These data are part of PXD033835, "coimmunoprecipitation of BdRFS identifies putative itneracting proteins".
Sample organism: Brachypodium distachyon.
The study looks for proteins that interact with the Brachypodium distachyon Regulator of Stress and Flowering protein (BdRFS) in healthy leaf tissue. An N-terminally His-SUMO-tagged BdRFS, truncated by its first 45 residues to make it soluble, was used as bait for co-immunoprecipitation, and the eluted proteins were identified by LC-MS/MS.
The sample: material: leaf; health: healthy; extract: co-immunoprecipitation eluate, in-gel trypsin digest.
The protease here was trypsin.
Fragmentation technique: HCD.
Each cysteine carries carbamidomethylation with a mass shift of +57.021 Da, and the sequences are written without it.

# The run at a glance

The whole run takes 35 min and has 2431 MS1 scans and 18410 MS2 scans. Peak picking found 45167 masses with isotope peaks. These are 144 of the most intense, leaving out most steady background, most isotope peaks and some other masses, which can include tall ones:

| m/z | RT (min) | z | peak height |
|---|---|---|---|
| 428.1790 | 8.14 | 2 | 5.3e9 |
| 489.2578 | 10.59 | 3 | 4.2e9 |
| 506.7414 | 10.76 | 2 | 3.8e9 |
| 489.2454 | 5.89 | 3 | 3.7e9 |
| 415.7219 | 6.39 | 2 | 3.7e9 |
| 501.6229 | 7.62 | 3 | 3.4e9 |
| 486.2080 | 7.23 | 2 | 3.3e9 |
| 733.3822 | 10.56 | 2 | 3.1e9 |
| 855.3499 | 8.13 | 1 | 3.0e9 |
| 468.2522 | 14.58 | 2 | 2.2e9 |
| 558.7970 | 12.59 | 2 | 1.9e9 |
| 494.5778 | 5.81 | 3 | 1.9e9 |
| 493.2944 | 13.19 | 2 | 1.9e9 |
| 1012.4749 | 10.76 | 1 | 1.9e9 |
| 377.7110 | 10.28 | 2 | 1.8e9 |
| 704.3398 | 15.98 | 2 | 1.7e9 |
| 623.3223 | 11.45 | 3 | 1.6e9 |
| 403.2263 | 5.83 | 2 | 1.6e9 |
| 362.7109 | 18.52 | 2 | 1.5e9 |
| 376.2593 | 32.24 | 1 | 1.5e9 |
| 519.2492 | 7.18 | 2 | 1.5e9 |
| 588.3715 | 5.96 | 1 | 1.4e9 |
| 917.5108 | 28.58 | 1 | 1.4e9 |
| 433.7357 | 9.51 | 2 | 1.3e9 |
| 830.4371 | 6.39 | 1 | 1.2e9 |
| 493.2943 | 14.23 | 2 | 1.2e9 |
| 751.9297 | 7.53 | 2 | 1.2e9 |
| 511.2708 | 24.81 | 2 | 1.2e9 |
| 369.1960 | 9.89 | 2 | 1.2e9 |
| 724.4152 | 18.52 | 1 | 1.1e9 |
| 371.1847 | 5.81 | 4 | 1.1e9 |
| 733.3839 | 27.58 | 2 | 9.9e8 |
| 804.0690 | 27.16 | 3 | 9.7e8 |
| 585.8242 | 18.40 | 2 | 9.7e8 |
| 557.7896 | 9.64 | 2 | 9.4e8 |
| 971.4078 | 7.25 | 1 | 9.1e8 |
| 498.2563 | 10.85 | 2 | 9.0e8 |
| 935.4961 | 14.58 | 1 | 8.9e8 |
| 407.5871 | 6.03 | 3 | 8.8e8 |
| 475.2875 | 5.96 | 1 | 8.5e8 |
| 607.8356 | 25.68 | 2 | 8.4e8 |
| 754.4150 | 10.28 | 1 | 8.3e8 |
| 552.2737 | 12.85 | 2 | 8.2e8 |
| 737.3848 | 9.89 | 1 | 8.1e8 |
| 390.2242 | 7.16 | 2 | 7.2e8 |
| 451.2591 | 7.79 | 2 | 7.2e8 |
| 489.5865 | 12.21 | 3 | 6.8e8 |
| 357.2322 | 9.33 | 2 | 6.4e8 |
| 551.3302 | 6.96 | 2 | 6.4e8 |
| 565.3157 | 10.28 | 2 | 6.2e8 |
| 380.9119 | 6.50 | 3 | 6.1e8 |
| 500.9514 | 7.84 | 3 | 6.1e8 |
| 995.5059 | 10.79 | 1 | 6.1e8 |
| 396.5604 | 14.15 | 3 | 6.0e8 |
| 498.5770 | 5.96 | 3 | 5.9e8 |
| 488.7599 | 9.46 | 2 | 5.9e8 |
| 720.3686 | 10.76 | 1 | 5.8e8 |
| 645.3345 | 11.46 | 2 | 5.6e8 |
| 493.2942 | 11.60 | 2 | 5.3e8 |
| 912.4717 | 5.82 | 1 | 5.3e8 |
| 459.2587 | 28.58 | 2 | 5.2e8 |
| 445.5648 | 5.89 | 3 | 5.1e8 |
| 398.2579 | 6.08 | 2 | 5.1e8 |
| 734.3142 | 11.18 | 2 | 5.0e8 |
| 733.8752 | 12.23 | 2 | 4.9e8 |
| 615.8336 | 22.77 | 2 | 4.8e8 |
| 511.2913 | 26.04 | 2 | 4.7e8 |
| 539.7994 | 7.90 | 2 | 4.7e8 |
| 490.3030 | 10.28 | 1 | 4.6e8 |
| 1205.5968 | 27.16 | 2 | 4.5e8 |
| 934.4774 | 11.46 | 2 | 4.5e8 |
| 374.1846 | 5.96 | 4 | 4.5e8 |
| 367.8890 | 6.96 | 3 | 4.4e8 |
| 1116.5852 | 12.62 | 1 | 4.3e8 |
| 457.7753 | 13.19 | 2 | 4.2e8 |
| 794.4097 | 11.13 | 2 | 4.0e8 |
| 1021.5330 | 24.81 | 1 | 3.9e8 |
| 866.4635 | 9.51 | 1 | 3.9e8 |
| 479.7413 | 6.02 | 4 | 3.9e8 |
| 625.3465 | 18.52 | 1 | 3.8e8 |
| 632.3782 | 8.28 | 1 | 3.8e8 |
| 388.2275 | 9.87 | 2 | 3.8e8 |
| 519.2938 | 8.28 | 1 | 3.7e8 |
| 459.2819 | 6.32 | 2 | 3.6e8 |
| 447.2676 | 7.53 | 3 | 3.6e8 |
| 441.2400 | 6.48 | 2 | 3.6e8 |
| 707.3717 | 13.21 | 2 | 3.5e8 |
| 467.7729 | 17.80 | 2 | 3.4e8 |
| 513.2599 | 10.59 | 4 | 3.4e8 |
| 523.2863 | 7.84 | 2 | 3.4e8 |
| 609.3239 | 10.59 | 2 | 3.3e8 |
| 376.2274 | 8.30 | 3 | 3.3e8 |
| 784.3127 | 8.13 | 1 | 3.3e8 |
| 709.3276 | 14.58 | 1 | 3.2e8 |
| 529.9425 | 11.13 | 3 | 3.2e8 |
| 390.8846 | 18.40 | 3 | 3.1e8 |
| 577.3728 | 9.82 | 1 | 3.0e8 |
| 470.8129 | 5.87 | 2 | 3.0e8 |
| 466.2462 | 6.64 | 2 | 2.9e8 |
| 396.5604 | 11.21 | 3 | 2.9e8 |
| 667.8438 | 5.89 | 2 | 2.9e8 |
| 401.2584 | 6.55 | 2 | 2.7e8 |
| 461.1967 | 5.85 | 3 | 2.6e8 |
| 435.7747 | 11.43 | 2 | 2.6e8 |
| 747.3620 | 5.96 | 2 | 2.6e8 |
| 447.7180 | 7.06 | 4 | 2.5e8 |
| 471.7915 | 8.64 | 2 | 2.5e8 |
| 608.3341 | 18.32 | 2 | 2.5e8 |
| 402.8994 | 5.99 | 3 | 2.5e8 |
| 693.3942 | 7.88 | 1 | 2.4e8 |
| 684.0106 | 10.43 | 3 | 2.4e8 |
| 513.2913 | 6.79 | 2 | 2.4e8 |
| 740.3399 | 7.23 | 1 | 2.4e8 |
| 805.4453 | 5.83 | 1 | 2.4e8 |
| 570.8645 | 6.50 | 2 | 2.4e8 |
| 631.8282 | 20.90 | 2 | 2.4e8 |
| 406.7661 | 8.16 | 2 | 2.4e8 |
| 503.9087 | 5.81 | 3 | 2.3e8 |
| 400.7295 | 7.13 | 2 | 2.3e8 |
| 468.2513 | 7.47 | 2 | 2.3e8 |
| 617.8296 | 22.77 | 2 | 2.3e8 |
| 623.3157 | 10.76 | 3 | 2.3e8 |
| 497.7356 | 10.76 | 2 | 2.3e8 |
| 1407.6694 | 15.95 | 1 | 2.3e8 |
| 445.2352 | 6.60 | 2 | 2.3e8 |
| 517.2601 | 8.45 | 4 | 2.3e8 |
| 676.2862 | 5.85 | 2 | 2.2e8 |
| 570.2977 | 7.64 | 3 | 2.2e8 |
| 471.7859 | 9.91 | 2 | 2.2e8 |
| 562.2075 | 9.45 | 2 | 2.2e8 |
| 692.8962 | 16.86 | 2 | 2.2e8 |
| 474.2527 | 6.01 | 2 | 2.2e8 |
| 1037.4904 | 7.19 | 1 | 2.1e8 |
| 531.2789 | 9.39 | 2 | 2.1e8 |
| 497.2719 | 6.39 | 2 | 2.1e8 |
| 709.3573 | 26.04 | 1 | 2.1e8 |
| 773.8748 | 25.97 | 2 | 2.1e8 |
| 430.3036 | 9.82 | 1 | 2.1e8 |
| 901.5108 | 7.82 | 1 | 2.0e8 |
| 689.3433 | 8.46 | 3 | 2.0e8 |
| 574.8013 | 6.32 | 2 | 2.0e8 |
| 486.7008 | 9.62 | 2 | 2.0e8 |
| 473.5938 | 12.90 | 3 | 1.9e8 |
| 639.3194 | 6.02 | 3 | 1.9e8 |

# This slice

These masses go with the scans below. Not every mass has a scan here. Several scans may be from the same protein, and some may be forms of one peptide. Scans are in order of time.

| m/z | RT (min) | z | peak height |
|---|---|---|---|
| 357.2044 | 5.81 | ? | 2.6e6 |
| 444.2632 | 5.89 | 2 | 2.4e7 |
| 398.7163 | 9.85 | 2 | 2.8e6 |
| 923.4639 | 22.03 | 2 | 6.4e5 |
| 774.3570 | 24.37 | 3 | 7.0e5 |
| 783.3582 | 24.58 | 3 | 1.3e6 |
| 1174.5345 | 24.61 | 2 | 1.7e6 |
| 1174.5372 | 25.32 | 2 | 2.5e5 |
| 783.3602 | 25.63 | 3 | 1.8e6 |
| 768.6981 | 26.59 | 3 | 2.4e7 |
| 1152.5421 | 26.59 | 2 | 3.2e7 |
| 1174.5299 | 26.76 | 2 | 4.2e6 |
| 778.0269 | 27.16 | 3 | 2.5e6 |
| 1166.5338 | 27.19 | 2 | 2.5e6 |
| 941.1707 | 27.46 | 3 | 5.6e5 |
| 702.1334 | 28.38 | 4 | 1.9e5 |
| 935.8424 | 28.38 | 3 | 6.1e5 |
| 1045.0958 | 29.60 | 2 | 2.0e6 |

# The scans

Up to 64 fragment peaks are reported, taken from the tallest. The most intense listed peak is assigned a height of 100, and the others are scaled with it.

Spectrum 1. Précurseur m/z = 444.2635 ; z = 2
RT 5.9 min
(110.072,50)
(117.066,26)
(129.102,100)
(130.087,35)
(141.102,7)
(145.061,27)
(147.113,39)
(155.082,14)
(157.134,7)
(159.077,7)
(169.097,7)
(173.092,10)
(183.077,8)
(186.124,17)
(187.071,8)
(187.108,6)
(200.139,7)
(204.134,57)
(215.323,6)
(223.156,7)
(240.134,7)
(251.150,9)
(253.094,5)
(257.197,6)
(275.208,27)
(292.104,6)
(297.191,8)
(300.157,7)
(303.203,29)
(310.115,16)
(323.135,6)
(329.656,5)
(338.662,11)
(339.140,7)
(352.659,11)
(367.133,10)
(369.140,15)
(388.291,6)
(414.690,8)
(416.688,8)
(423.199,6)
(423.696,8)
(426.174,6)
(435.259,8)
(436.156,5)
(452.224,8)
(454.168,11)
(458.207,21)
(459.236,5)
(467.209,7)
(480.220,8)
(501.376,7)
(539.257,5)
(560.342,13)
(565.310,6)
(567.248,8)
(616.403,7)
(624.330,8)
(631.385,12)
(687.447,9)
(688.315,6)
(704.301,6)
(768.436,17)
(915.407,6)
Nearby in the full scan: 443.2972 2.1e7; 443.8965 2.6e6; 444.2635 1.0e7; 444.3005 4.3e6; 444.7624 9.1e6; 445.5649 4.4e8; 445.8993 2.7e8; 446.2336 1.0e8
Sequences that fit:
1. EAADLIKK (confidence 50%)
2. EAADIIKK (confidence 50%)
From: Ribulose bisphosphate carboxylase/oxygenase activase, chloroplastic (LOC100836073, I1IJ15)
Explained peaks, taking the likeliest candidate:
(110.072,50) (?)
(117.066,26) (?)
(129.102,100) (y1-18)
(130.087,35) (y1-17)
(141.102,7) (?)
(145.061,27) (?)
(147.113,39) (y1)
(155.082,14) (?)
(157.134,7) (?)
(159.077,7) (?)
(169.097,7) (?)
(173.092,10) (a2)
(183.077,8) (b2-18)
(186.124,17) (?)
(187.071,8) (?)
(187.108,6) (?)
(200.139,7) (?)
(204.134,57) (?)
(215.323,6) (?)
(223.156,7) (?)
(240.134,7) (?)
(251.150,9) (?)
(253.094,5) (?)
(257.197,6) (y2-18)
(275.208,27) (y2)
(292.104,6) (?)
(297.191,8) (?)
(300.157,7) (int ADL)
(303.203,29) (?)
(310.115,16) (?)
(323.135,6) (?)
(329.656,5) (?)
(338.662,11) (?)
(339.140,7) (?)
(352.659,11) (?)
(367.133,10) (?)
(369.140,15) (b4-18)
(388.291,6) (y3)
(414.690,8) (?)
(416.688,8) (?)
(423.199,6) (?)
(423.696,8) (?)
(426.174,6) (?)
(435.259,8) (precursor-18^2+)
(436.156,5) (?)
(452.224,8) (?)
(454.168,11) (?)
(458.207,21) (?)
(459.236,5) (?)
(467.209,7) (?)
(480.220,8) (?)
(501.376,7) (y4)
(539.257,5) (?)
(560.342,13) (?)
(565.310,6) (?)
(567.248,8) (?)
(616.403,7) (y5)
(624.330,8) (?)
(631.385,12) (?)
(687.447,9) (y6)
(688.315,6) (?)
(704.301,6) (?)
(768.436,17) (?)
(915.407,6) (?)

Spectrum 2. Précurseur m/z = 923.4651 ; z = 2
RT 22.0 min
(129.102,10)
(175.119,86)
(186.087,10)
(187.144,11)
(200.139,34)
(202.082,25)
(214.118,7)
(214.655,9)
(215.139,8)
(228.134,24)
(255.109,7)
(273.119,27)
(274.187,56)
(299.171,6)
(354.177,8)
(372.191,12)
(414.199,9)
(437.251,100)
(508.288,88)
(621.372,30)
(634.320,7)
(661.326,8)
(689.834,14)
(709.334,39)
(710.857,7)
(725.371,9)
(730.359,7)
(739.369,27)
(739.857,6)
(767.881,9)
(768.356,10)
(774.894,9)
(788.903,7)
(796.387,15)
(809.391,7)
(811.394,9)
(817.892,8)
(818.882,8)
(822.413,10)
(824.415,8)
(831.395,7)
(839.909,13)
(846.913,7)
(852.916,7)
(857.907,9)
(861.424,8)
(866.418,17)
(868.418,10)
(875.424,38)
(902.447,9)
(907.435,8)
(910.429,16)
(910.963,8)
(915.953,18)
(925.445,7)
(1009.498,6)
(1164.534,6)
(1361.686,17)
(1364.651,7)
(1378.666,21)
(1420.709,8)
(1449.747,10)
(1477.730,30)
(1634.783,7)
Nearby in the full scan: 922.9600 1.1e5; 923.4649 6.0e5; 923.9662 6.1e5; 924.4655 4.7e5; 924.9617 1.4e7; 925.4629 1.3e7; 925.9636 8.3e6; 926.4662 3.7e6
Sequences that fit:
1. NIADAPTNVQLPGMYNK (confidence 85%)
2. other (confidence 15%)
From: Ribulose bisphosphate carboxylase/oxygenase activase, chloroplastic (LOC100836073, I1IJ15)
Explained peaks:
(129.102,10) (y1-18)
(175.119,86) (?)
(186.087,10) (?)
(187.144,11) (?)
(200.139,34) (a2)
(202.082,25) (?)
(214.118,7) (?)
(214.655,9) (?)
(215.139,8) (?)
(228.134,24) (b2)
(255.109,7) (?)
(273.119,27) (?)
(274.187,56) (?)
(299.171,6) (b3)
(354.177,8) (?)
(372.191,12) (?)
(414.199,9) (b4)
(437.251,100) (?)
(508.288,88) (?)
(621.372,30) (?)
(634.320,7) (?)
(661.326,8) (?)
(689.834,14) (?)
(709.334,39) (y6)
(710.857,7) (?)
(725.371,9) (?)
(730.359,7) (?)
(739.369,27) (?)
(739.857,6) (?)
(767.881,9) (?)
(768.356,10) (?)
(774.894,9) (?)
(788.903,7) (?)
(796.387,15) (?)
(809.391,7) (?)
(811.394,9) (?)
(817.892,8) (?)
(818.882,8) (?)
(822.413,10) (y7)
(824.415,8) (?)
(831.395,7) (?)
(839.909,13) (?)
(846.913,7) (?)
(852.916,7) (?)
(857.907,9) (?)
(861.424,8) (?)
(866.418,17) (?)
(868.418,10) (?)
(875.424,38) (?)
(902.447,9) (?)
(907.435,8) (?)
(910.429,16) (?)
(910.963,8) (?)
(915.953,18) (?)
(925.445,7) (?)
(1009.498,6) (?)
(1164.534,6) (?)
(1361.686,17) (y12)
(1364.651,7) (?)
(1378.666,21) (?)
(1420.709,8) (?)
(1449.747,10) (?)
(1477.730,30) (?)
(1634.783,7) (?)

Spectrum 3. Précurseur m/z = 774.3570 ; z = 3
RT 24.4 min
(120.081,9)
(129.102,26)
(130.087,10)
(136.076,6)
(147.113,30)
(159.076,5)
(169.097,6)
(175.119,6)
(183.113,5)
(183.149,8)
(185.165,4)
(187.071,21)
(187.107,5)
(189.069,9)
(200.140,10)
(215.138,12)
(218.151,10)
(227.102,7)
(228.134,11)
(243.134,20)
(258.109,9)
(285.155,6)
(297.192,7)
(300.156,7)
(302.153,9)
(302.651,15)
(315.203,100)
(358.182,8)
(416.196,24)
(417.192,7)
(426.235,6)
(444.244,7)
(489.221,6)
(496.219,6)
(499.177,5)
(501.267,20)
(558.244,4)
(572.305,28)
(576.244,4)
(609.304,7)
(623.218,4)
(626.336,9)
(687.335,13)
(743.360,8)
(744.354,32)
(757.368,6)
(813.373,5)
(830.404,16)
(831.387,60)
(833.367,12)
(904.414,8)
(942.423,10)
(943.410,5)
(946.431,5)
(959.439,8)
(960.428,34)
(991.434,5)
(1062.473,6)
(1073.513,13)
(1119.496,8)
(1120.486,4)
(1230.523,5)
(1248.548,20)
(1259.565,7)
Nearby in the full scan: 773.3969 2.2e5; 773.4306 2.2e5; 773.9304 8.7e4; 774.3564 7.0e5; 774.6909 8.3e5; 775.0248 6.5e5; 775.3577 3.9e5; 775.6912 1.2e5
Sequences that fit:
1. MGINPIMM(+15.99)SAGELESGN(+0.98)AGEPAK (confidence 90%)
2. MGINPIM(+15.99)MSAGELESGN(+0.98)AGEPAK (confidence 10%)
From: Ribulose bisphosphate carboxylase/oxygenase activase, chloroplastic (LOC100836073, I1IJ15)
Explained peaks, taking the likeliest candidate:
(120.081,9) (?)
(129.102,26) (y1-18)
(130.087,10) (y1-17)
(136.076,6) (?)
(147.113,30) (y1)
(159.076,5) (int SA)
(169.097,6) (int PA)
(175.119,6) (?)
(183.113,5) (?)
(183.149,8) (?)
(185.165,4) (?)
(187.071,21) (int GE)
(187.107,5) (?)
(189.069,9) (b2)
(200.140,10) (y2-18)
(215.138,12) (int EL-28)
(218.151,10) (y2)
(227.102,7) (int EP)
(228.134,11) (int IN)
(243.134,20) (int EL)
(258.109,9) (int AGE)
(285.155,6) (int GIN)
(297.192,7) (y3-18)
(300.156,7) (int GEL)
(302.153,9) (b3)
(302.651,15) (?)
(315.203,100) (y3)
(358.182,8) (?)
(416.196,24) (b4)
(417.192,7) (?)
(426.235,6) (y4-18)
(444.244,7) (y4)
(489.221,6) (int PIMM(+15.99))
(496.219,6) (b5-17)
(499.177,5) (?)
(501.267,20) (y5)
(558.244,4) (?)
(572.305,28) (y6)
(576.244,4) (?)
(609.304,7) (b6-17)
(623.218,4) (?)
(626.336,9) (b6)
(687.335,13) (y7)
(743.360,8) (?)
(744.354,32) (y8)
(757.368,6) (b7)
(813.373,5) (y9-18)
(830.404,16) (?)
(831.387,60) (y9)
(833.367,12) (?)
(904.414,8) (b8)
(942.423,10) (y10-18)
(943.410,5) (y10-17)
(946.431,5) (?)
(959.439,8) (?)
(960.428,34) (y10)
(991.434,5) (b9)
(1062.473,6) (b10)
(1073.513,13) (y11)
(1119.496,8) (b11)
(1120.486,4) (?)
(1230.523,5) (b12-18)
(1248.548,20) (b12)
(1259.565,7) (y13)

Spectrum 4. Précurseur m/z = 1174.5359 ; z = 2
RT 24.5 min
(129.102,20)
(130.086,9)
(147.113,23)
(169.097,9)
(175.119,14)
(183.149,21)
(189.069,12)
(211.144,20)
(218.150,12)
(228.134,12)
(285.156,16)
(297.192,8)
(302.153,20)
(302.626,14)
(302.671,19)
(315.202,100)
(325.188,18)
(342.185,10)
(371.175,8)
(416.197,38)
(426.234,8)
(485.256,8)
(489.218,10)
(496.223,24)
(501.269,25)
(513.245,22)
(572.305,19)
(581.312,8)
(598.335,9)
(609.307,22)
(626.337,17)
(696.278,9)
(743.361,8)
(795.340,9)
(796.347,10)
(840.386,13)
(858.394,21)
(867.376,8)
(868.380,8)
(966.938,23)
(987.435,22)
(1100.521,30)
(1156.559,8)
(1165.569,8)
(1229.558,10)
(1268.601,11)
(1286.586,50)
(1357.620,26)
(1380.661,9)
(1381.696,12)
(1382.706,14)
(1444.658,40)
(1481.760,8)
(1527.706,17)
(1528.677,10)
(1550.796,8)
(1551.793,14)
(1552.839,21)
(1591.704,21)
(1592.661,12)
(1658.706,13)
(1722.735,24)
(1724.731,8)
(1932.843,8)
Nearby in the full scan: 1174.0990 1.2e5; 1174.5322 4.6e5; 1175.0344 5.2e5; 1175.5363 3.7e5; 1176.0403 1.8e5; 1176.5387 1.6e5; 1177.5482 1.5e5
Relative to scan 3, the neutral mass is about 27.01 Da heavier. Recurring here: scan 3's b3, b4, b6, y1, y2, y3, y5 and y6. Moved by the same mass: scan 3's y9 to 858.394, y10 to 987.435, y11 to 1100.521, y13 to 1286.586.
Sequences that fit:
1. MGINPIMM(+15.99)SAGELES(+27.99)GNAGEPAK (confidence 90%)
From: Ribulose bisphosphate carboxylase/oxygenase activase, chloroplastic (LOC100836073, I1IJ15)
Explained peaks:
(129.102,20) (y1-18)
(130.086,9) (y1-17)
(147.113,23) (y1)
(169.097,9) (int PA)
(175.119,14) (?)
(183.149,21) (int PI-28)
(189.069,12) (b2)
(211.144,20) (int PI)
(218.150,12) (y2)
(228.134,12) (int IN)
(285.156,16) (int GIN)
(297.192,8) (y3-18)
(302.153,20) (b3)
(302.626,14) (?)
(302.671,19) (?)
(315.202,100) (y3)
(325.188,18) (int INP)
(342.185,10) (int PIM)
(371.175,8) (?)
(416.197,38) (b4)
(426.234,8) (y4-18)
(485.256,8) (a5)
(489.218,10) (int PIMM(+15.99))
(496.223,24) (b5-17)
(501.269,25) (y5)
(513.245,22) (b5)
(572.305,19) (y6)
(581.312,8) (?)
(598.335,9) (a6)
(609.307,22) (b6-17)
(626.337,17) (b6)
(696.278,9) (?)
(743.361,8) (y8)
(795.340,9) (?)
(796.347,10) (y16^2+)
(840.386,13) (y9-18)
(858.394,21) (y9)
(867.376,8) (?)
(868.380,8) (?)
(966.938,23) (y19^2+)
(987.435,22) (y10)
(1100.521,30) (y11)
(1156.559,8) (?)
(1165.569,8) (?)
(1229.558,10) (y12)
(1268.601,11) (?)
(1286.586,50) (y13)
(1357.620,26) (y14)
(1380.661,9) (?)
(1381.696,12) (?)
(1382.706,14) (?)
(1444.658,40) (y15)
(1481.760,8) (?)
(1527.706,17) (?)
(1528.677,10) (?)
(1550.796,8) (?)
(1551.793,14) (?)
(1552.839,21) (?)
(1591.704,21) (y16)
(1592.661,12) (?)
(1658.706,13) (?)
(1722.735,24) (y17)
(1724.731,8) (?)
(1932.843,8) (y19)

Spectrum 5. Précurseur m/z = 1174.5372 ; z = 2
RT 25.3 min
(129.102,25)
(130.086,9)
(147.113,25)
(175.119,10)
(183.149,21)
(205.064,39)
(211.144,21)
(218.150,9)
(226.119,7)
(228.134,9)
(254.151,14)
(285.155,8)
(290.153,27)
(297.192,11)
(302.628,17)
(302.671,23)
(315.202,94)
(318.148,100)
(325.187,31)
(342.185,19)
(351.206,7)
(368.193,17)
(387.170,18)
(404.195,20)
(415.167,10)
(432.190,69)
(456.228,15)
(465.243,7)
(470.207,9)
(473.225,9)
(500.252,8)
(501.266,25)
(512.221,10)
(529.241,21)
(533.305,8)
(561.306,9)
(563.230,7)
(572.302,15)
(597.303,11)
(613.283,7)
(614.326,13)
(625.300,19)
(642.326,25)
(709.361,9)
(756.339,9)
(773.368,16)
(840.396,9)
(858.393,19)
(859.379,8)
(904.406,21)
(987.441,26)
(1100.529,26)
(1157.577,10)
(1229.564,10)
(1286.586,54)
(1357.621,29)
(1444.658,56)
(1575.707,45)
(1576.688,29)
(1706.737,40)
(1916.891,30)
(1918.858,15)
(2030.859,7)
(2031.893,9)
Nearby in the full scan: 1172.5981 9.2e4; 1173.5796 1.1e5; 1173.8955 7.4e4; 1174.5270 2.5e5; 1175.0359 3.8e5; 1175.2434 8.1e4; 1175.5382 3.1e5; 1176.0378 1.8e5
The same precursor as scan 4. A modification may sit on another residue here, which would move the fragments between the two sites. Shared peaks include scan 4's y6, y9, y10, y11, y12, y13, y14 and y15.
Sequences that fit:
1. M(+15.99)GINPIMMSAGELES(+27.99)GNAGEPAK (confidence 85%)
2. other (confidence 15%)
From: Ribulose bisphosphate carboxylase/oxygenase activase, chloroplastic (LOC100836073, I1IJ15)
Explained peaks:
(129.102,25) (y1-18)
(130.086,9) (y1-17)
(147.113,25) (y1)
(175.119,10) (?)
(183.149,21) (int PI-28)
(205.064,39) (b2)
(211.144,21) (int PI)
(218.150,9) (y2)
(226.119,7) (?)
(228.134,9) (int IN)
(254.151,14) (b3-64)
(285.155,8) (int GIN)
(290.153,27) (a3)
(297.192,11) (y3-18)
(302.628,17) (?)
(302.671,23) (?)
(315.202,94) (y3)
(318.148,100) (b3)
(325.187,31) (int INP)
(342.185,19) (int PIM)
(351.206,7) (?)
(368.193,17) (b4-64)
(387.170,18) (?)
(404.195,20) (a4)
(415.167,10) (b4-17)
(432.190,69) (b4)
(456.228,15) (int NPIM)
(465.243,7) (b5-64)
(470.207,9) (?)
(473.225,9) (int PIMM)
(500.252,8) (?)
(501.266,25) (y5)
(512.221,10) (b5-17)
(529.241,21) (b5)
(533.305,8) (?)
(561.306,9) (?)
(563.230,7) (?)
(572.302,15) (y6)
(597.303,11) (?)
(613.283,7) (?)
(614.326,13) (?)
(625.300,19) (b6-17)
(642.326,25) (b6)
(709.361,9) (?)
(756.339,9) (b7-17)
(773.368,16) (b7)
(840.396,9) (?)
(858.393,19) (y9)
(859.379,8) (?)
(904.406,21) (b8)
(987.441,26) (y10)
(1100.529,26) (y11)
(1157.577,10) (?)
(1229.564,10) (y12)
(1286.586,54) (y13)
(1357.621,29) (y14)
(1444.658,56) (y15)
(1575.707,45) (y16)
(1576.688,29) (?)
(1706.737,40) (y17)
(1916.891,30) (?)
(1918.858,15) (?)
(2030.859,7) (?)
(2031.893,9) (?)

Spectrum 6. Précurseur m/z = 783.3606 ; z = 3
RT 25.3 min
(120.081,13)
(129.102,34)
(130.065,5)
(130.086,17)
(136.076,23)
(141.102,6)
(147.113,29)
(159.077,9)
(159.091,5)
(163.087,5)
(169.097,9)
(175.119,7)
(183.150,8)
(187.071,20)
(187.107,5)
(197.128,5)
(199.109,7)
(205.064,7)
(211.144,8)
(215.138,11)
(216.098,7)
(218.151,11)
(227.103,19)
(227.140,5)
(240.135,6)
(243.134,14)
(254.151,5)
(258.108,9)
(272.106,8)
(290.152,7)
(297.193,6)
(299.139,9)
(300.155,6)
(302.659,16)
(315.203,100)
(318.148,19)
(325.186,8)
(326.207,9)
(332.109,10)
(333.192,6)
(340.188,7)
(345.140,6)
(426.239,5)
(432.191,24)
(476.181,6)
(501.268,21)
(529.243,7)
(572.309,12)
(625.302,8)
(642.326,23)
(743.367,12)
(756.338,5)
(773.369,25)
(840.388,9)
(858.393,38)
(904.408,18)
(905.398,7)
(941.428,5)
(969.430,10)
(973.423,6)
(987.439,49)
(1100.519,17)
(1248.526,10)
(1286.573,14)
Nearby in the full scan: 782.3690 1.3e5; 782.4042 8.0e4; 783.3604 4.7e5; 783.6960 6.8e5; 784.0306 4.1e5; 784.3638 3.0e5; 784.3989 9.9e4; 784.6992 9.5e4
Same neutral mass as scan 5, at another charge and at about the same time. Recurring here: scan 5's y2, y3, y5, y6, y9, y10, y11 and y13.
Sequences that fit:
1. M(+15.99)GINPIMMSAGELES(+27.99)GNAGEPAK (confidence 90%)
From: Ribulose bisphosphate carboxylase/oxygenase activase, chloroplastic (LOC100836073, I1IJ15)
Explained peaks:
(120.081,13) (?)
(129.102,34) (y1-18)
(130.065,5) (?)
(130.086,17) (y1-17)
(136.076,23) (?)
(141.102,6) (int PA-28)
(147.113,29) (y1)
(159.077,9) (int SA)
(159.091,5) (?)
(163.087,5) (?)
(169.097,9) (int PA)
(175.119,7) (?)
(183.150,8) (int PI-28)
(187.071,20) (int GE)
(187.107,5) (?)
(197.128,5) (?)
(199.109,7) (int EP-28)
(205.064,7) (b2)
(211.144,8) (int PI)
(215.138,11) (int EL-28)
(216.098,7) (int SAG)
(218.151,11) (y2)
(227.103,19) (int EP)
(227.140,5) (?)
(240.135,6) (?)
(243.134,14) (int EL)
(254.151,5) (b3-64)
(258.108,9) (int AGE)
(272.106,8) (?)
(290.152,7) (a3)
(297.193,6) (y3-18)
(299.139,9) (?)
(300.155,6) (int GEL)
(302.659,16) (?)
(315.203,100) (y3)
(318.148,19) (b3)
(325.186,8) (int INP)
(326.207,9) (?)
(332.109,10) (?)
(333.192,6) (?)
(340.188,7) (?)
(345.140,6) (int SAGE)
(426.239,5) (y4-18)
(432.191,24) (b4)
(476.181,6) (?)
(501.268,21) (y5)
(529.243,7) (b5)
(572.309,12) (y6)
(625.302,8) (b6-17)
(642.326,23) (b6)
(743.367,12) (y8)
(756.338,5) (b7-17)
(773.369,25) (b7)
(840.388,9) (y9-18)
(858.393,38) (y9)
(904.408,18) (b8)
(905.398,7) (?)
(941.428,5) (?)
(969.430,10) (y10-18)
(973.423,6) (b9-18)
(987.439,49) (y10)
(1100.519,17) (y11)
(1248.526,10) (?)
(1286.573,14) (y13)

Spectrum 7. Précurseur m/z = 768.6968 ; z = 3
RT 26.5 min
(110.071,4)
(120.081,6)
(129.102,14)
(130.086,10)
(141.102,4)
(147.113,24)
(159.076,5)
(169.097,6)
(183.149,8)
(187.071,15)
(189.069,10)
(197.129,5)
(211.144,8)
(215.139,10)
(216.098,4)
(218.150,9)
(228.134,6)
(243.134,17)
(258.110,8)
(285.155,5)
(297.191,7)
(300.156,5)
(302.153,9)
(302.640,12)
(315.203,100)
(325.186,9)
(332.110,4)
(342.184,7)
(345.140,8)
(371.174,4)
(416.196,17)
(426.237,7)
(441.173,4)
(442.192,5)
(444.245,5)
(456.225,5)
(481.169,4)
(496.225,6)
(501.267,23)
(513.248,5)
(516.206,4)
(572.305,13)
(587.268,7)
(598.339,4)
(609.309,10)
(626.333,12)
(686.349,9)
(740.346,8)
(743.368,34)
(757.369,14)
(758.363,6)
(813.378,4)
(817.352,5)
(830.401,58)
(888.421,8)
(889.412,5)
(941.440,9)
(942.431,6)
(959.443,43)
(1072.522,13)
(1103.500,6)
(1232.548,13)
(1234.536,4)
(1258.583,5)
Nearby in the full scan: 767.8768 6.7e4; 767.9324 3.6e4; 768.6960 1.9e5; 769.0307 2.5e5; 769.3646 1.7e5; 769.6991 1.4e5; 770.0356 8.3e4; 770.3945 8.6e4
Against scan 3, this peptide measures about 16.98 Da lighter. Shared peaks include that scan's b6, b7, y1, y2, y3, y4, y5 and y6.
Sequences that fit:
1. MGINPIMMSAGELESGNAGEPAK (confidence 99%)
From: Ribulose bisphosphate carboxylase/oxygenase activase, chloroplastic (LOC100836073, I1IJ15)
Explained peaks:
(110.071,4) (?)
(120.081,6) (?)
(129.102,14) (y1-18)
(130.086,10) (y1-17)
(141.102,4) (int PA-28)
(147.113,24) (y1)
(159.076,5) (int SA)
(169.097,6) (int PA)
(183.149,8) (int PI-28)
(187.071,15) (int GE)
(189.069,10) (b2)
(197.129,5) (?)
(211.144,8) (int PI)
(215.139,10) (int EL-28)
(216.098,4) (int SAG)
(218.150,9) (y2)
(228.134,6) (int IN)
(243.134,17) (int EL)
(258.110,8) (int AGE)
(285.155,5) (int GIN)
(297.191,7) (y3-18)
(300.156,5) (int GEL)
(302.153,9) (b3)
(302.640,12) (?)
(315.203,100) (y3)
(325.186,9) (int INP)
(332.110,4) (?)
(342.184,7) (int PIM)
(345.140,8) (int SAGE)
(371.174,4) (?)
(416.196,17) (b4)
(426.237,7) (y4-18)
(441.173,4) (?)
(442.192,5) (?)
(444.245,5) (y4)
(456.225,5) (int NPIM)
(481.169,4) (?)
(496.225,6) (b5-17)
(501.267,23) (y5)
(513.248,5) (b5)
(516.206,4) (?)
(572.305,13) (y6)
(587.268,7) (?)
(598.339,4) (a6)
(609.309,10) (b6-17)
(626.333,12) (b6)
(686.349,9) (y7)
(740.346,8) (b7-17)
(743.368,34) (y8)
(757.369,14) (b7)
(758.363,6) (?)
(813.378,4) (y9-17)
(817.352,5) (?)
(830.401,58) (y9)
(888.421,8) (b8)
(889.412,5) (?)
(941.440,9) (y10-18)
(942.431,6) (?)
(959.443,43) (y10)
(1072.522,13) (y11)
(1103.500,6) (b11)
(1232.548,13) (b12)
(1234.536,4) (?)
(1258.583,5) (y13)

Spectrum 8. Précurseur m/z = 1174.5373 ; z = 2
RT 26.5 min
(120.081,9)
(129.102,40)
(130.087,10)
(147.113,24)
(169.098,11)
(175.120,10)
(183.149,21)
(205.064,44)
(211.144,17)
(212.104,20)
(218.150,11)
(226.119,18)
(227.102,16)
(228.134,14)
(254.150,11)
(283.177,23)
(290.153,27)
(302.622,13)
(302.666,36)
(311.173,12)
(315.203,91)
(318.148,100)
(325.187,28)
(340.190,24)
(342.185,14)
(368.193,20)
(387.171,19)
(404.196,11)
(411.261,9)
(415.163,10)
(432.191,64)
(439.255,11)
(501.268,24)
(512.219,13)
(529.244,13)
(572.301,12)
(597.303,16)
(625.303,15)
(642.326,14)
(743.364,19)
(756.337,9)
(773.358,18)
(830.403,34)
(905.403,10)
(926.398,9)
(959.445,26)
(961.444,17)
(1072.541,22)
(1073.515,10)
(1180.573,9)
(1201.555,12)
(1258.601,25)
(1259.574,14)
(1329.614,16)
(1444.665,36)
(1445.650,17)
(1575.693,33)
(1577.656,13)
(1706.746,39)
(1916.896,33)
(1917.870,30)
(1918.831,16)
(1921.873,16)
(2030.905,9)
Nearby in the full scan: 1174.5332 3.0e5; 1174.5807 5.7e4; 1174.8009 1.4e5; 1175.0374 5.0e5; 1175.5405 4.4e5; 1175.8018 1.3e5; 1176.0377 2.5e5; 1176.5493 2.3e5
Same neutral mass as scan 6, at another charge. A modification may sit on another residue here, which would move the fragments between the two sites. The peaks in common include that scan's b6, b7, y1, y2, y3, y5, y6 and y8.
Sequences that fit:
1. M(+15.99)GINPIMMS(+27.99)AGELESGNAGEPAK (confidence 90%)
From: Ribulose bisphosphate carboxylase/oxygenase activase, chloroplastic (LOC100836073, I1IJ15)
Explained peaks:
(120.081,9) (?)
(129.102,40) (y1-18)
(130.087,10) (y1-17)
(147.113,24) (y1)
(169.098,11) (int PA)
(175.120,10) (?)
(183.149,21) (int PI-28)
(205.064,44) (b2)
(211.144,17) (int PI)
(212.104,20) (int NP)
(218.150,11) (y2)
(226.119,18) (?)
(227.102,16) (int EP)
(228.134,14) (int IN)
(254.150,11) (b3-64)
(283.177,23) (?)
(290.153,27) (a3)
(302.622,13) (?)
(302.666,36) (?)
(311.173,12) (?)
(315.203,91) (y3)
(318.148,100) (b3)
(325.187,28) (int INP)
(340.190,24) (?)
(342.185,14) (int PIM)
(368.193,20) (b4-64)
(387.171,19) (?)
(404.196,11) (a4)
(411.261,9) (?)
(415.163,10) (b4-17)
(432.191,64) (b4)
(439.255,11) (?)
(501.268,24) (y5)
(512.219,13) (b5-17)
(529.244,13) (b5)
(572.301,12) (y6)
(597.303,16) (?)
(625.303,15) (b6-17)
(642.326,14) (b6)
(743.364,19) (y8)
(756.337,9) (b7-17)
(773.358,18) (b7)
(830.403,34) (y9)
(905.403,10) (?)
(926.398,9) (?)
(959.445,26) (y10)
(961.444,17) (?)
(1072.541,22) (y11)
(1073.515,10) (?)
(1180.573,9) (?)
(1201.555,12) (y12)
(1258.601,25) (y13)
(1259.574,14) (?)
(1329.614,16) (y14)
(1444.665,36) (y15)
(1445.650,17) (?)
(1575.693,33) (y16)
(1577.656,13) (?)
(1706.746,39) (y17)
(1916.896,33) (y19)
(1917.870,30) (?)
(1918.831,16) (?)
(1921.873,16) (?)
(2030.905,9) (y20)

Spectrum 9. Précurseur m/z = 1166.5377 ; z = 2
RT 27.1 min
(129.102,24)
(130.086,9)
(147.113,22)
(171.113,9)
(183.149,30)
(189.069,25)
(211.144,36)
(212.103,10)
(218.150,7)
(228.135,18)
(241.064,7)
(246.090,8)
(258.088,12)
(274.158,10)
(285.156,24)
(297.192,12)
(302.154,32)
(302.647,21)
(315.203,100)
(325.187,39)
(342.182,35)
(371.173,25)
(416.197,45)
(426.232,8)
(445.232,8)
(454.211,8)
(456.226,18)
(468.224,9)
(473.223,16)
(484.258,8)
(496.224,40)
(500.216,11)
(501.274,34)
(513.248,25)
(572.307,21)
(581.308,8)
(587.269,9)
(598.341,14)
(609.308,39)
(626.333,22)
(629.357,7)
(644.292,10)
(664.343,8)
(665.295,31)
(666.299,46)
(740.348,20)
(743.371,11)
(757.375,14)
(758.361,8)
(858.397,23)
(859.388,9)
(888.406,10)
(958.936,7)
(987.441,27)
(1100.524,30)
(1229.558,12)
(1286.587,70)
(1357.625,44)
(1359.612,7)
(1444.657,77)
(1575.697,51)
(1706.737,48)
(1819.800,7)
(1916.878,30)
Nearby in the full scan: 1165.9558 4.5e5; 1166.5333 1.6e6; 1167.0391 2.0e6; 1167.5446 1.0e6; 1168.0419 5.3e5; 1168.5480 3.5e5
Relative to scan 4, the neutral mass is about 16.00 Da lighter. Recurring here: scan 4's y8, y9, y10, y11, y12, y13, y14 and y15. Moved by the same mass, divided by the ion's charge: scan 4's y16 to 1575.697, y17 to 1706.737, y19 to 1916.878, y19^2+ to 958.936.
Sequences that fit:
1. MGINPIMMSAGELES(+27.99)GNAGEPAK (confidence 90%)
From: Ribulose bisphosphate carboxylase/oxygenase activase, chloroplastic (LOC100836073, I1IJ15)
Explained peaks:
(129.102,24) (y1-18)
(130.086,9) (y1-17)
(147.113,22) (y1)
(171.113,9) (int GI)
(183.149,30) (int PI-28)
(189.069,25) (b2)
(211.144,36) (int PI)
(212.103,10) (int NP)
(218.150,7) (y2)
(228.135,18) (int IN)
(241.064,7) (?)
(246.090,8) (?)
(258.088,12) (?)
(274.158,10) (a3)
(285.156,24) (int GIN)
(297.192,12) (y3-18)
(302.154,32) (b3)
(302.647,21) (?)
(315.203,100) (y3)
(325.187,39) (int INP)
(342.182,35) (int PIM)
(371.173,25) (?)
(416.197,45) (b4)
(426.232,8) (y4-18)
(445.232,8) (?)
(454.211,8) (?)
(456.226,18) (int NPIM)
(468.224,9) (?)
(473.223,16) (int PIMM)
(484.258,8) (?)
(496.224,40) (b5-17)
(500.216,11) (?)
(501.274,34) (?)
(513.248,25) (b5)
(572.307,21) (y6)
(581.308,8) (?)
(587.269,9) (?)
(598.341,14) (a6)
(609.308,39) (b6-17)
(626.333,22) (b6)
(629.357,7) (?)
(644.292,10) (?)
(664.343,8) (?)
(665.295,31) (?)
(666.299,46) (?)
(740.348,20) (b7-17)
(743.371,11) (y8)
(757.375,14) (b7)
(758.361,8) (?)
(858.397,23) (y9)
(859.388,9) (?)
(888.406,10) (b8)
(958.936,7) (y19^2+)
(987.441,27) (y10)
(1100.524,30) (y11)
(1229.558,12) (y12)
(1286.587,70) (y13)
(1357.625,44) (y14)
(1359.612,7) (?)
(1444.657,77) (y15)
(1575.697,51) (y16)
(1706.737,48) (y17)
(1819.800,7) (?)
(1916.878,30) (y19)

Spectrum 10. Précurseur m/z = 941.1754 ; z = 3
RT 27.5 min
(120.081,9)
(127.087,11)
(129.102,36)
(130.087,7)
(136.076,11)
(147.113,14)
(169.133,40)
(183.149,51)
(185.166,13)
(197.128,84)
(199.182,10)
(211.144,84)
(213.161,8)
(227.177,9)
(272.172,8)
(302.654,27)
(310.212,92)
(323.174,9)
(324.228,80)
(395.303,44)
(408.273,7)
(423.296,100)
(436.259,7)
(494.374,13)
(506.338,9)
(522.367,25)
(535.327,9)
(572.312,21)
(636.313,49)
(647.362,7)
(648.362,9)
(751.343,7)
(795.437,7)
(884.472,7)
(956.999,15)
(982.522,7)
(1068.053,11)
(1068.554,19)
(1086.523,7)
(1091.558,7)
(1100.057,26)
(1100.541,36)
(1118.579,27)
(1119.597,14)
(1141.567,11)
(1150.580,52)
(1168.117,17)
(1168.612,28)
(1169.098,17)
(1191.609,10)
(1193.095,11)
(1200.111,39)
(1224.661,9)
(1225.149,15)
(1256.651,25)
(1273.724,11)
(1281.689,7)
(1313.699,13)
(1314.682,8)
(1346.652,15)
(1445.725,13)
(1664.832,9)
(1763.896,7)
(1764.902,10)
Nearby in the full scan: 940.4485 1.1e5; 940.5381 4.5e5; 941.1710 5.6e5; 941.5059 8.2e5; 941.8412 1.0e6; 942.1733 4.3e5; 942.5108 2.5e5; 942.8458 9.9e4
Sequences that fit:
1. VPIIVTGNDFSTLYAPLIRDGRM(+15.99)EK (confidence 90%)
From: Ribulose bisphosphate carboxylase/oxygenase activase, chloroplastic (LOC100836073, I1IJ15)
Explained peaks:
(120.081,9) (immonium F)
(127.087,11) (?)
(129.102,36) (y1-18)
(130.087,7) (y1-17)
(136.076,11) (immonium Y)
(147.113,14) (y1)
(169.133,40) (a2)
(183.149,51) (int PI-28)
(185.166,13) (int IV-28)
(197.128,84) (b2)
(199.182,10) (int II-28)
(211.144,84) (int PI)
(213.161,8) (int IV)
(227.177,9) (int II)
(272.172,8) (?)
(302.654,27) (?)
(310.212,92) (b3)
(323.174,9) (?)
(324.228,80) (int PII)
(395.303,44) (a4)
(408.273,7) (?)
(423.296,100) (b4)
(436.259,7) (?)
(494.374,13) (a5)
(506.338,9) (?)
(522.367,25) (b5)
(535.327,9) (?)
(572.312,21) (?)
(636.313,49) (y5)
(647.362,7) (?)
(648.362,9) (?)
(751.343,7) (y6)
(795.437,7) (?)
(884.472,7) (?)
(956.999,15) (y16^2+)
(982.522,7) (?)
(1068.053,11) (y19-64^2+)
(1068.554,19) (y19-64^2+ M+1)
(1086.523,7) (?)
(1091.558,7) (?)
(1100.057,26) (y19^2+)
(1100.541,36) (?)
(1118.579,27) (y20-64^2+)
(1119.597,14) (?)
(1141.567,11) (y20-18^2+)
(1150.580,52) (y20^2+)
(1168.117,17) (y21-64^2+)
(1168.612,28) (y21-64^2+ M+1)
(1169.098,17) (?)
(1191.609,10) (y21-17^2+)
(1193.095,11) (?)
(1200.111,39) (y21^2+)
(1224.661,9) (?)
(1225.149,15) (?)
(1256.651,25) (y22^2+)
(1273.724,11) (?)
(1281.689,7) (?)
(1313.699,13) (?)
(1314.682,8) (?)
(1346.652,15) (?)
(1445.725,13) (?)
(1664.832,9) (?)
(1763.896,7) (?)
(1764.902,10) (?)

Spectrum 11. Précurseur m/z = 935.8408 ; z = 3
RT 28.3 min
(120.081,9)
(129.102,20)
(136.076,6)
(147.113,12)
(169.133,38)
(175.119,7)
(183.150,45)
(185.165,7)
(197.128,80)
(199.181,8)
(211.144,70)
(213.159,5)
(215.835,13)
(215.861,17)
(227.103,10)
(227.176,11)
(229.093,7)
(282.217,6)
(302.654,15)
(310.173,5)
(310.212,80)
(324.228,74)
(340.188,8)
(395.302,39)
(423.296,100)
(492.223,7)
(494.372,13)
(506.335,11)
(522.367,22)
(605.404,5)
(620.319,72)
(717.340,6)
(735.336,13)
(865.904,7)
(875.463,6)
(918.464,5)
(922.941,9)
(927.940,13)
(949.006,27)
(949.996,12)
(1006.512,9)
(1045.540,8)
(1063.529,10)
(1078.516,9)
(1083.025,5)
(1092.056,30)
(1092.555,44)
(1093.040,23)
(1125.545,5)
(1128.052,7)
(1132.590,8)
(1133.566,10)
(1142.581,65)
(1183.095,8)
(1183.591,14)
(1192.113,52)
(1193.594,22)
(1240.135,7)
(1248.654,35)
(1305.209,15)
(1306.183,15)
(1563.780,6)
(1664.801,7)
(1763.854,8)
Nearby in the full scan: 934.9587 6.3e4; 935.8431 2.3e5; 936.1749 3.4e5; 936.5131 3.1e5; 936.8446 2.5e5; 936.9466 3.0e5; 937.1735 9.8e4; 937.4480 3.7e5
Relative to scan 10, this peptide measures about 16.00 Da lighter. The peaks in common include scan 10's b2, b3, b4, b5 and y1. Shifted by that mass, divided by the ion's charge: that scan's y5 to 620.319, y6 to 735.336, y16^2+ to 949.006, y19^2+ to 1092.056, y20^2+ to 1142.581.
Sequences that fit:
1. VPIIVTGNDFSTLYAPLIRDGRMEK (confidence 99%)
From: Ribulose bisphosphate carboxylase/oxygenase activase, chloroplastic (LOC100836073, I1IJ15)
Explained peaks:
(120.081,9) (immonium F)
(129.102,20) (y1-18)
(136.076,6) (immonium Y)
(147.113,12) (y1)
(169.133,38) (a2)
(175.119,7) (?)
(183.150,45) (int PI-28)
(185.165,7) (int IV-28)
(197.128,80) (b2)
(199.181,8) (int II-28)
(211.144,70) (int PI)
(213.159,5) (int IV)
(215.835,13) (?)
(215.861,17) (?)
(227.103,10) (?)
(227.176,11) (int II)
(229.093,7) (?)
(282.217,6) (a3)
(302.654,15) (?)
(310.173,5) (?)
(310.212,80) (b3)
(324.228,74) (int PII)
(340.188,8) (?)
(395.302,39) (a4)
(423.296,100) (b4)
(492.223,7) (?)
(494.372,13) (a5)
(506.335,11) (?)
(522.367,22) (b5)
(605.404,5) (b6-18)
(620.319,72) (y5)
(717.340,6) (y6-18)
(735.336,13) (y6)
(865.904,7) (?)
(875.463,6) (y15^2+)
(918.464,5) (?)
(922.941,9) (?)
(927.940,13) (?)
(949.006,27) (y16^2+)
(949.996,12) (?)
(1006.512,9) (y17^2+)
(1045.540,8) (?)
(1063.529,10) (y18^2+)
(1078.516,9) (?)
(1083.025,5) (y19-18^2+)
(1092.056,30) (y19^2+)
(1092.555,44) (y19^2+ M+1)
(1093.040,23) (?)
(1125.545,5) (?)
(1128.052,7) (?)
(1132.590,8) (?)
(1133.566,10) (y20-18^2+)
(1142.581,65) (y20^2+)
(1183.095,8) (y21-18^2+)
(1183.591,14) (y21-17^2+)
(1192.113,52) (y21^2+)
(1193.594,22) (?)
(1240.135,7) (y22-17^2+)
(1248.654,35) (y22^2+)
(1305.209,15) (y23^2+)
(1306.183,15) (?)
(1563.780,6) (?)
(1664.801,7) (?)
(1763.854,8) (?)

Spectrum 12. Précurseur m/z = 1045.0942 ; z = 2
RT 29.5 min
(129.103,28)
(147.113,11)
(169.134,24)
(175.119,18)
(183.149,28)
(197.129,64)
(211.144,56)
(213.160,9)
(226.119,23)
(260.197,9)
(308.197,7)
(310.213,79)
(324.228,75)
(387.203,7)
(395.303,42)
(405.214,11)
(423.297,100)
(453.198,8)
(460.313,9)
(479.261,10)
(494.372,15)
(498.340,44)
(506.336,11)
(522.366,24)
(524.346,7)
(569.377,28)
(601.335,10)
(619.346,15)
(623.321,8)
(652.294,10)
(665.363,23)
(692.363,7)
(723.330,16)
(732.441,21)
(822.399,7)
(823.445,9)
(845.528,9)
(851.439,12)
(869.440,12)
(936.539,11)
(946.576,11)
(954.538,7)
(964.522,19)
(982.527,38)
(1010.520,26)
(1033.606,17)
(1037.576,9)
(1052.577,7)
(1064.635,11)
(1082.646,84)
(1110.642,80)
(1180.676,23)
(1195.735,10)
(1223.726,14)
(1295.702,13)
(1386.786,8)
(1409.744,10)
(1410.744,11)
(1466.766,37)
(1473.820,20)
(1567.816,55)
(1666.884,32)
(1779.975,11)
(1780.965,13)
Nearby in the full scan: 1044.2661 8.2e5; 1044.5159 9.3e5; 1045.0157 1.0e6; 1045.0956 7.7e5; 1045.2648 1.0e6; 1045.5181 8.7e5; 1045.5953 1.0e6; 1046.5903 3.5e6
Relative to scan 11, the neutral mass is about 716.33 Da lighter. Shared peaks include that scan's b2, b3, b4 and b5.
Sequences that fit:
1. VPIIVTGNDFSTLYAPLIR (confidence 99%)
From: Ribulose bisphosphate carboxylase/oxygenase activase, chloroplastic (LOC100836073, I1IJ15)
Explained peaks:
(129.103,28) (?)
(147.113,11) (?)
(169.134,24) (a2)
(175.119,18) (y1)
(183.149,28) (int PI-28)
(197.129,64) (b2)
(211.144,56) (int PI)
(213.160,9) (int IV)
(226.119,23) (?)
(260.197,9) (?)
(308.197,7) (?)
(310.213,79) (b3)
(324.228,75) (int PII)
(387.203,7) (?)
(395.303,42) (a4)
(405.214,11) (?)
(423.297,100) (b4)
(453.198,8) (?)
(460.313,9) (?)
(479.261,10) (?)
(494.372,15) (a5)
(498.340,44) (y4)
(506.336,11) (?)
(522.366,24) (b5)
(524.346,7) (int PIIVT)
(569.377,28) (y5)
(601.335,10) (?)
(619.346,15) (?)
(623.321,8) (?)
(652.294,10) (?)
(665.363,23) (?)
(692.363,7) (?)
(723.330,16) (?)
(732.441,21) (y6)
(822.399,7) (?)
(823.445,9) (?)
(845.528,9) (y7)
(851.439,12) (?)
(869.440,12) (?)
(936.539,11) (?)
(946.576,11) (y8)
(954.538,7) (?)
(964.522,19) (?)
(982.527,38) (?)
(1010.520,26) (?)
(1033.606,17) (y9)
(1037.576,9) (?)
(1052.577,7) (?)
(1064.635,11) (?)
(1082.646,84) (?)
(1110.642,80) (?)
(1180.676,23) (y10)
(1195.735,10) (?)
(1223.726,14) (?)
(1295.702,13) (y11)
(1386.786,8) (?)
(1409.744,10) (y12)
(1410.744,11) (y12 M+1)
(1466.766,37) (y13)
(1473.820,20) (?)
(1567.816,55) (y14)
(1666.884,32) (y15)
(1779.975,11) (y16)
(1780.965,13) (y16 M+1)

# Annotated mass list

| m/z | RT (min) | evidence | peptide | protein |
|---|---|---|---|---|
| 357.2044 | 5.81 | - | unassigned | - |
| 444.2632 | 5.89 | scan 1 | EAADLIKK (I or L uncertain) | Ribulose bisphosphate carboxylase/oxygenase activase, chloroplastic (I1IJ15) |
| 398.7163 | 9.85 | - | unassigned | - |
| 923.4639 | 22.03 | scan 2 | NIADAPTNVQLPGMYNK | Ribulose bisphosphate carboxylase/oxygenase activase, chloroplastic (I1IJ15) |
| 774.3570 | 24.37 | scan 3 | MGINPIMM(+15.99)SAGELESGN(+0.98)AGEPAK (site uncertain) | Ribulose bisphosphate carboxylase/oxygenase activase, chloroplastic (I1IJ15) |
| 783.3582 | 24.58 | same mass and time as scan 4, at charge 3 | MGINPIMM(+15.99)SAGELES(+27.99)GNAGEPAK | Ribulose bisphosphate carboxylase/oxygenase activase, chloroplastic (I1IJ15) |
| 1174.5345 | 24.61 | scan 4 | MGINPIMM(+15.99)SAGELES(+27.99)GNAGEPAK | Ribulose bisphosphate carboxylase/oxygenase activase, chloroplastic (I1IJ15) |
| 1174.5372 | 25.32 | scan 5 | M(+15.99)GINPIMMSAGELES(+27.99)GNAGEPAK | Ribulose bisphosphate carboxylase/oxygenase activase, chloroplastic (I1IJ15) |
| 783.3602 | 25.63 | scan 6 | M(+15.99)GINPIMMSAGELES(+27.99)GNAGEPAK | Ribulose bisphosphate carboxylase/oxygenase activase, chloroplastic (I1IJ15) |
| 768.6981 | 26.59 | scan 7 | MGINPIMMSAGELESGNAGEPAK | Ribulose bisphosphate carboxylase/oxygenase activase, chloroplastic (I1IJ15) |
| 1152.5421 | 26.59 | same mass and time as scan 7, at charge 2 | MGINPIMMSAGELESGNAGEPAK | Ribulose bisphosphate carboxylase/oxygenase activase, chloroplastic (I1IJ15) |
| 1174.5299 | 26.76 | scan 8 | M(+15.99)GINPIMMS(+27.99)AGELESGNAGEPAK | Ribulose bisphosphate carboxylase/oxygenase activase, chloroplastic (I1IJ15) |
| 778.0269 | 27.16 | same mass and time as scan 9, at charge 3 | MGINPIMMSAGELES(+27.99)GNAGEPAK | Ribulose bisphosphate carboxylase/oxygenase activase, chloroplastic (I1IJ15) |
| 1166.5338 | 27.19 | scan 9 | MGINPIMMSAGELES(+27.99)GNAGEPAK | Ribulose bisphosphate carboxylase/oxygenase activase, chloroplastic (I1IJ15) |
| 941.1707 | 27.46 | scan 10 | VPIIVTGNDFSTLYAPLIRDGRM(+15.99)EK | Ribulose bisphosphate carboxylase/oxygenase activase, chloroplastic (I1IJ15) |
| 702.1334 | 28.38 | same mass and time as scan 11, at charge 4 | VPIIVTGNDFSTLYAPLIRDGRMEK | Ribulose bisphosphate carboxylase/oxygenase activase, chloroplastic (I1IJ15) |
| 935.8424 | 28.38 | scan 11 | VPIIVTGNDFSTLYAPLIRDGRMEK | Ribulose bisphosphate carboxylase/oxygenase activase, chloroplastic (I1IJ15) |
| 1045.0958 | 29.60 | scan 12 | VPIIVTGNDFSTLYAPLIR | Ribulose bisphosphate carboxylase/oxygenase activase, chloroplastic (I1IJ15) |

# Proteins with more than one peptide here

- Scans 1, 2, 3, 4, 5, 6, 7, 8, 9, 10, 11 and 12: 5 peptides of Ribulose bisphosphate carboxylase/oxygenase activase, chloroplastic (LOC100836073, I1IJ15). These scans cover residues 173-195, 203-210, 247-263 and 269-293 of its 465 residues.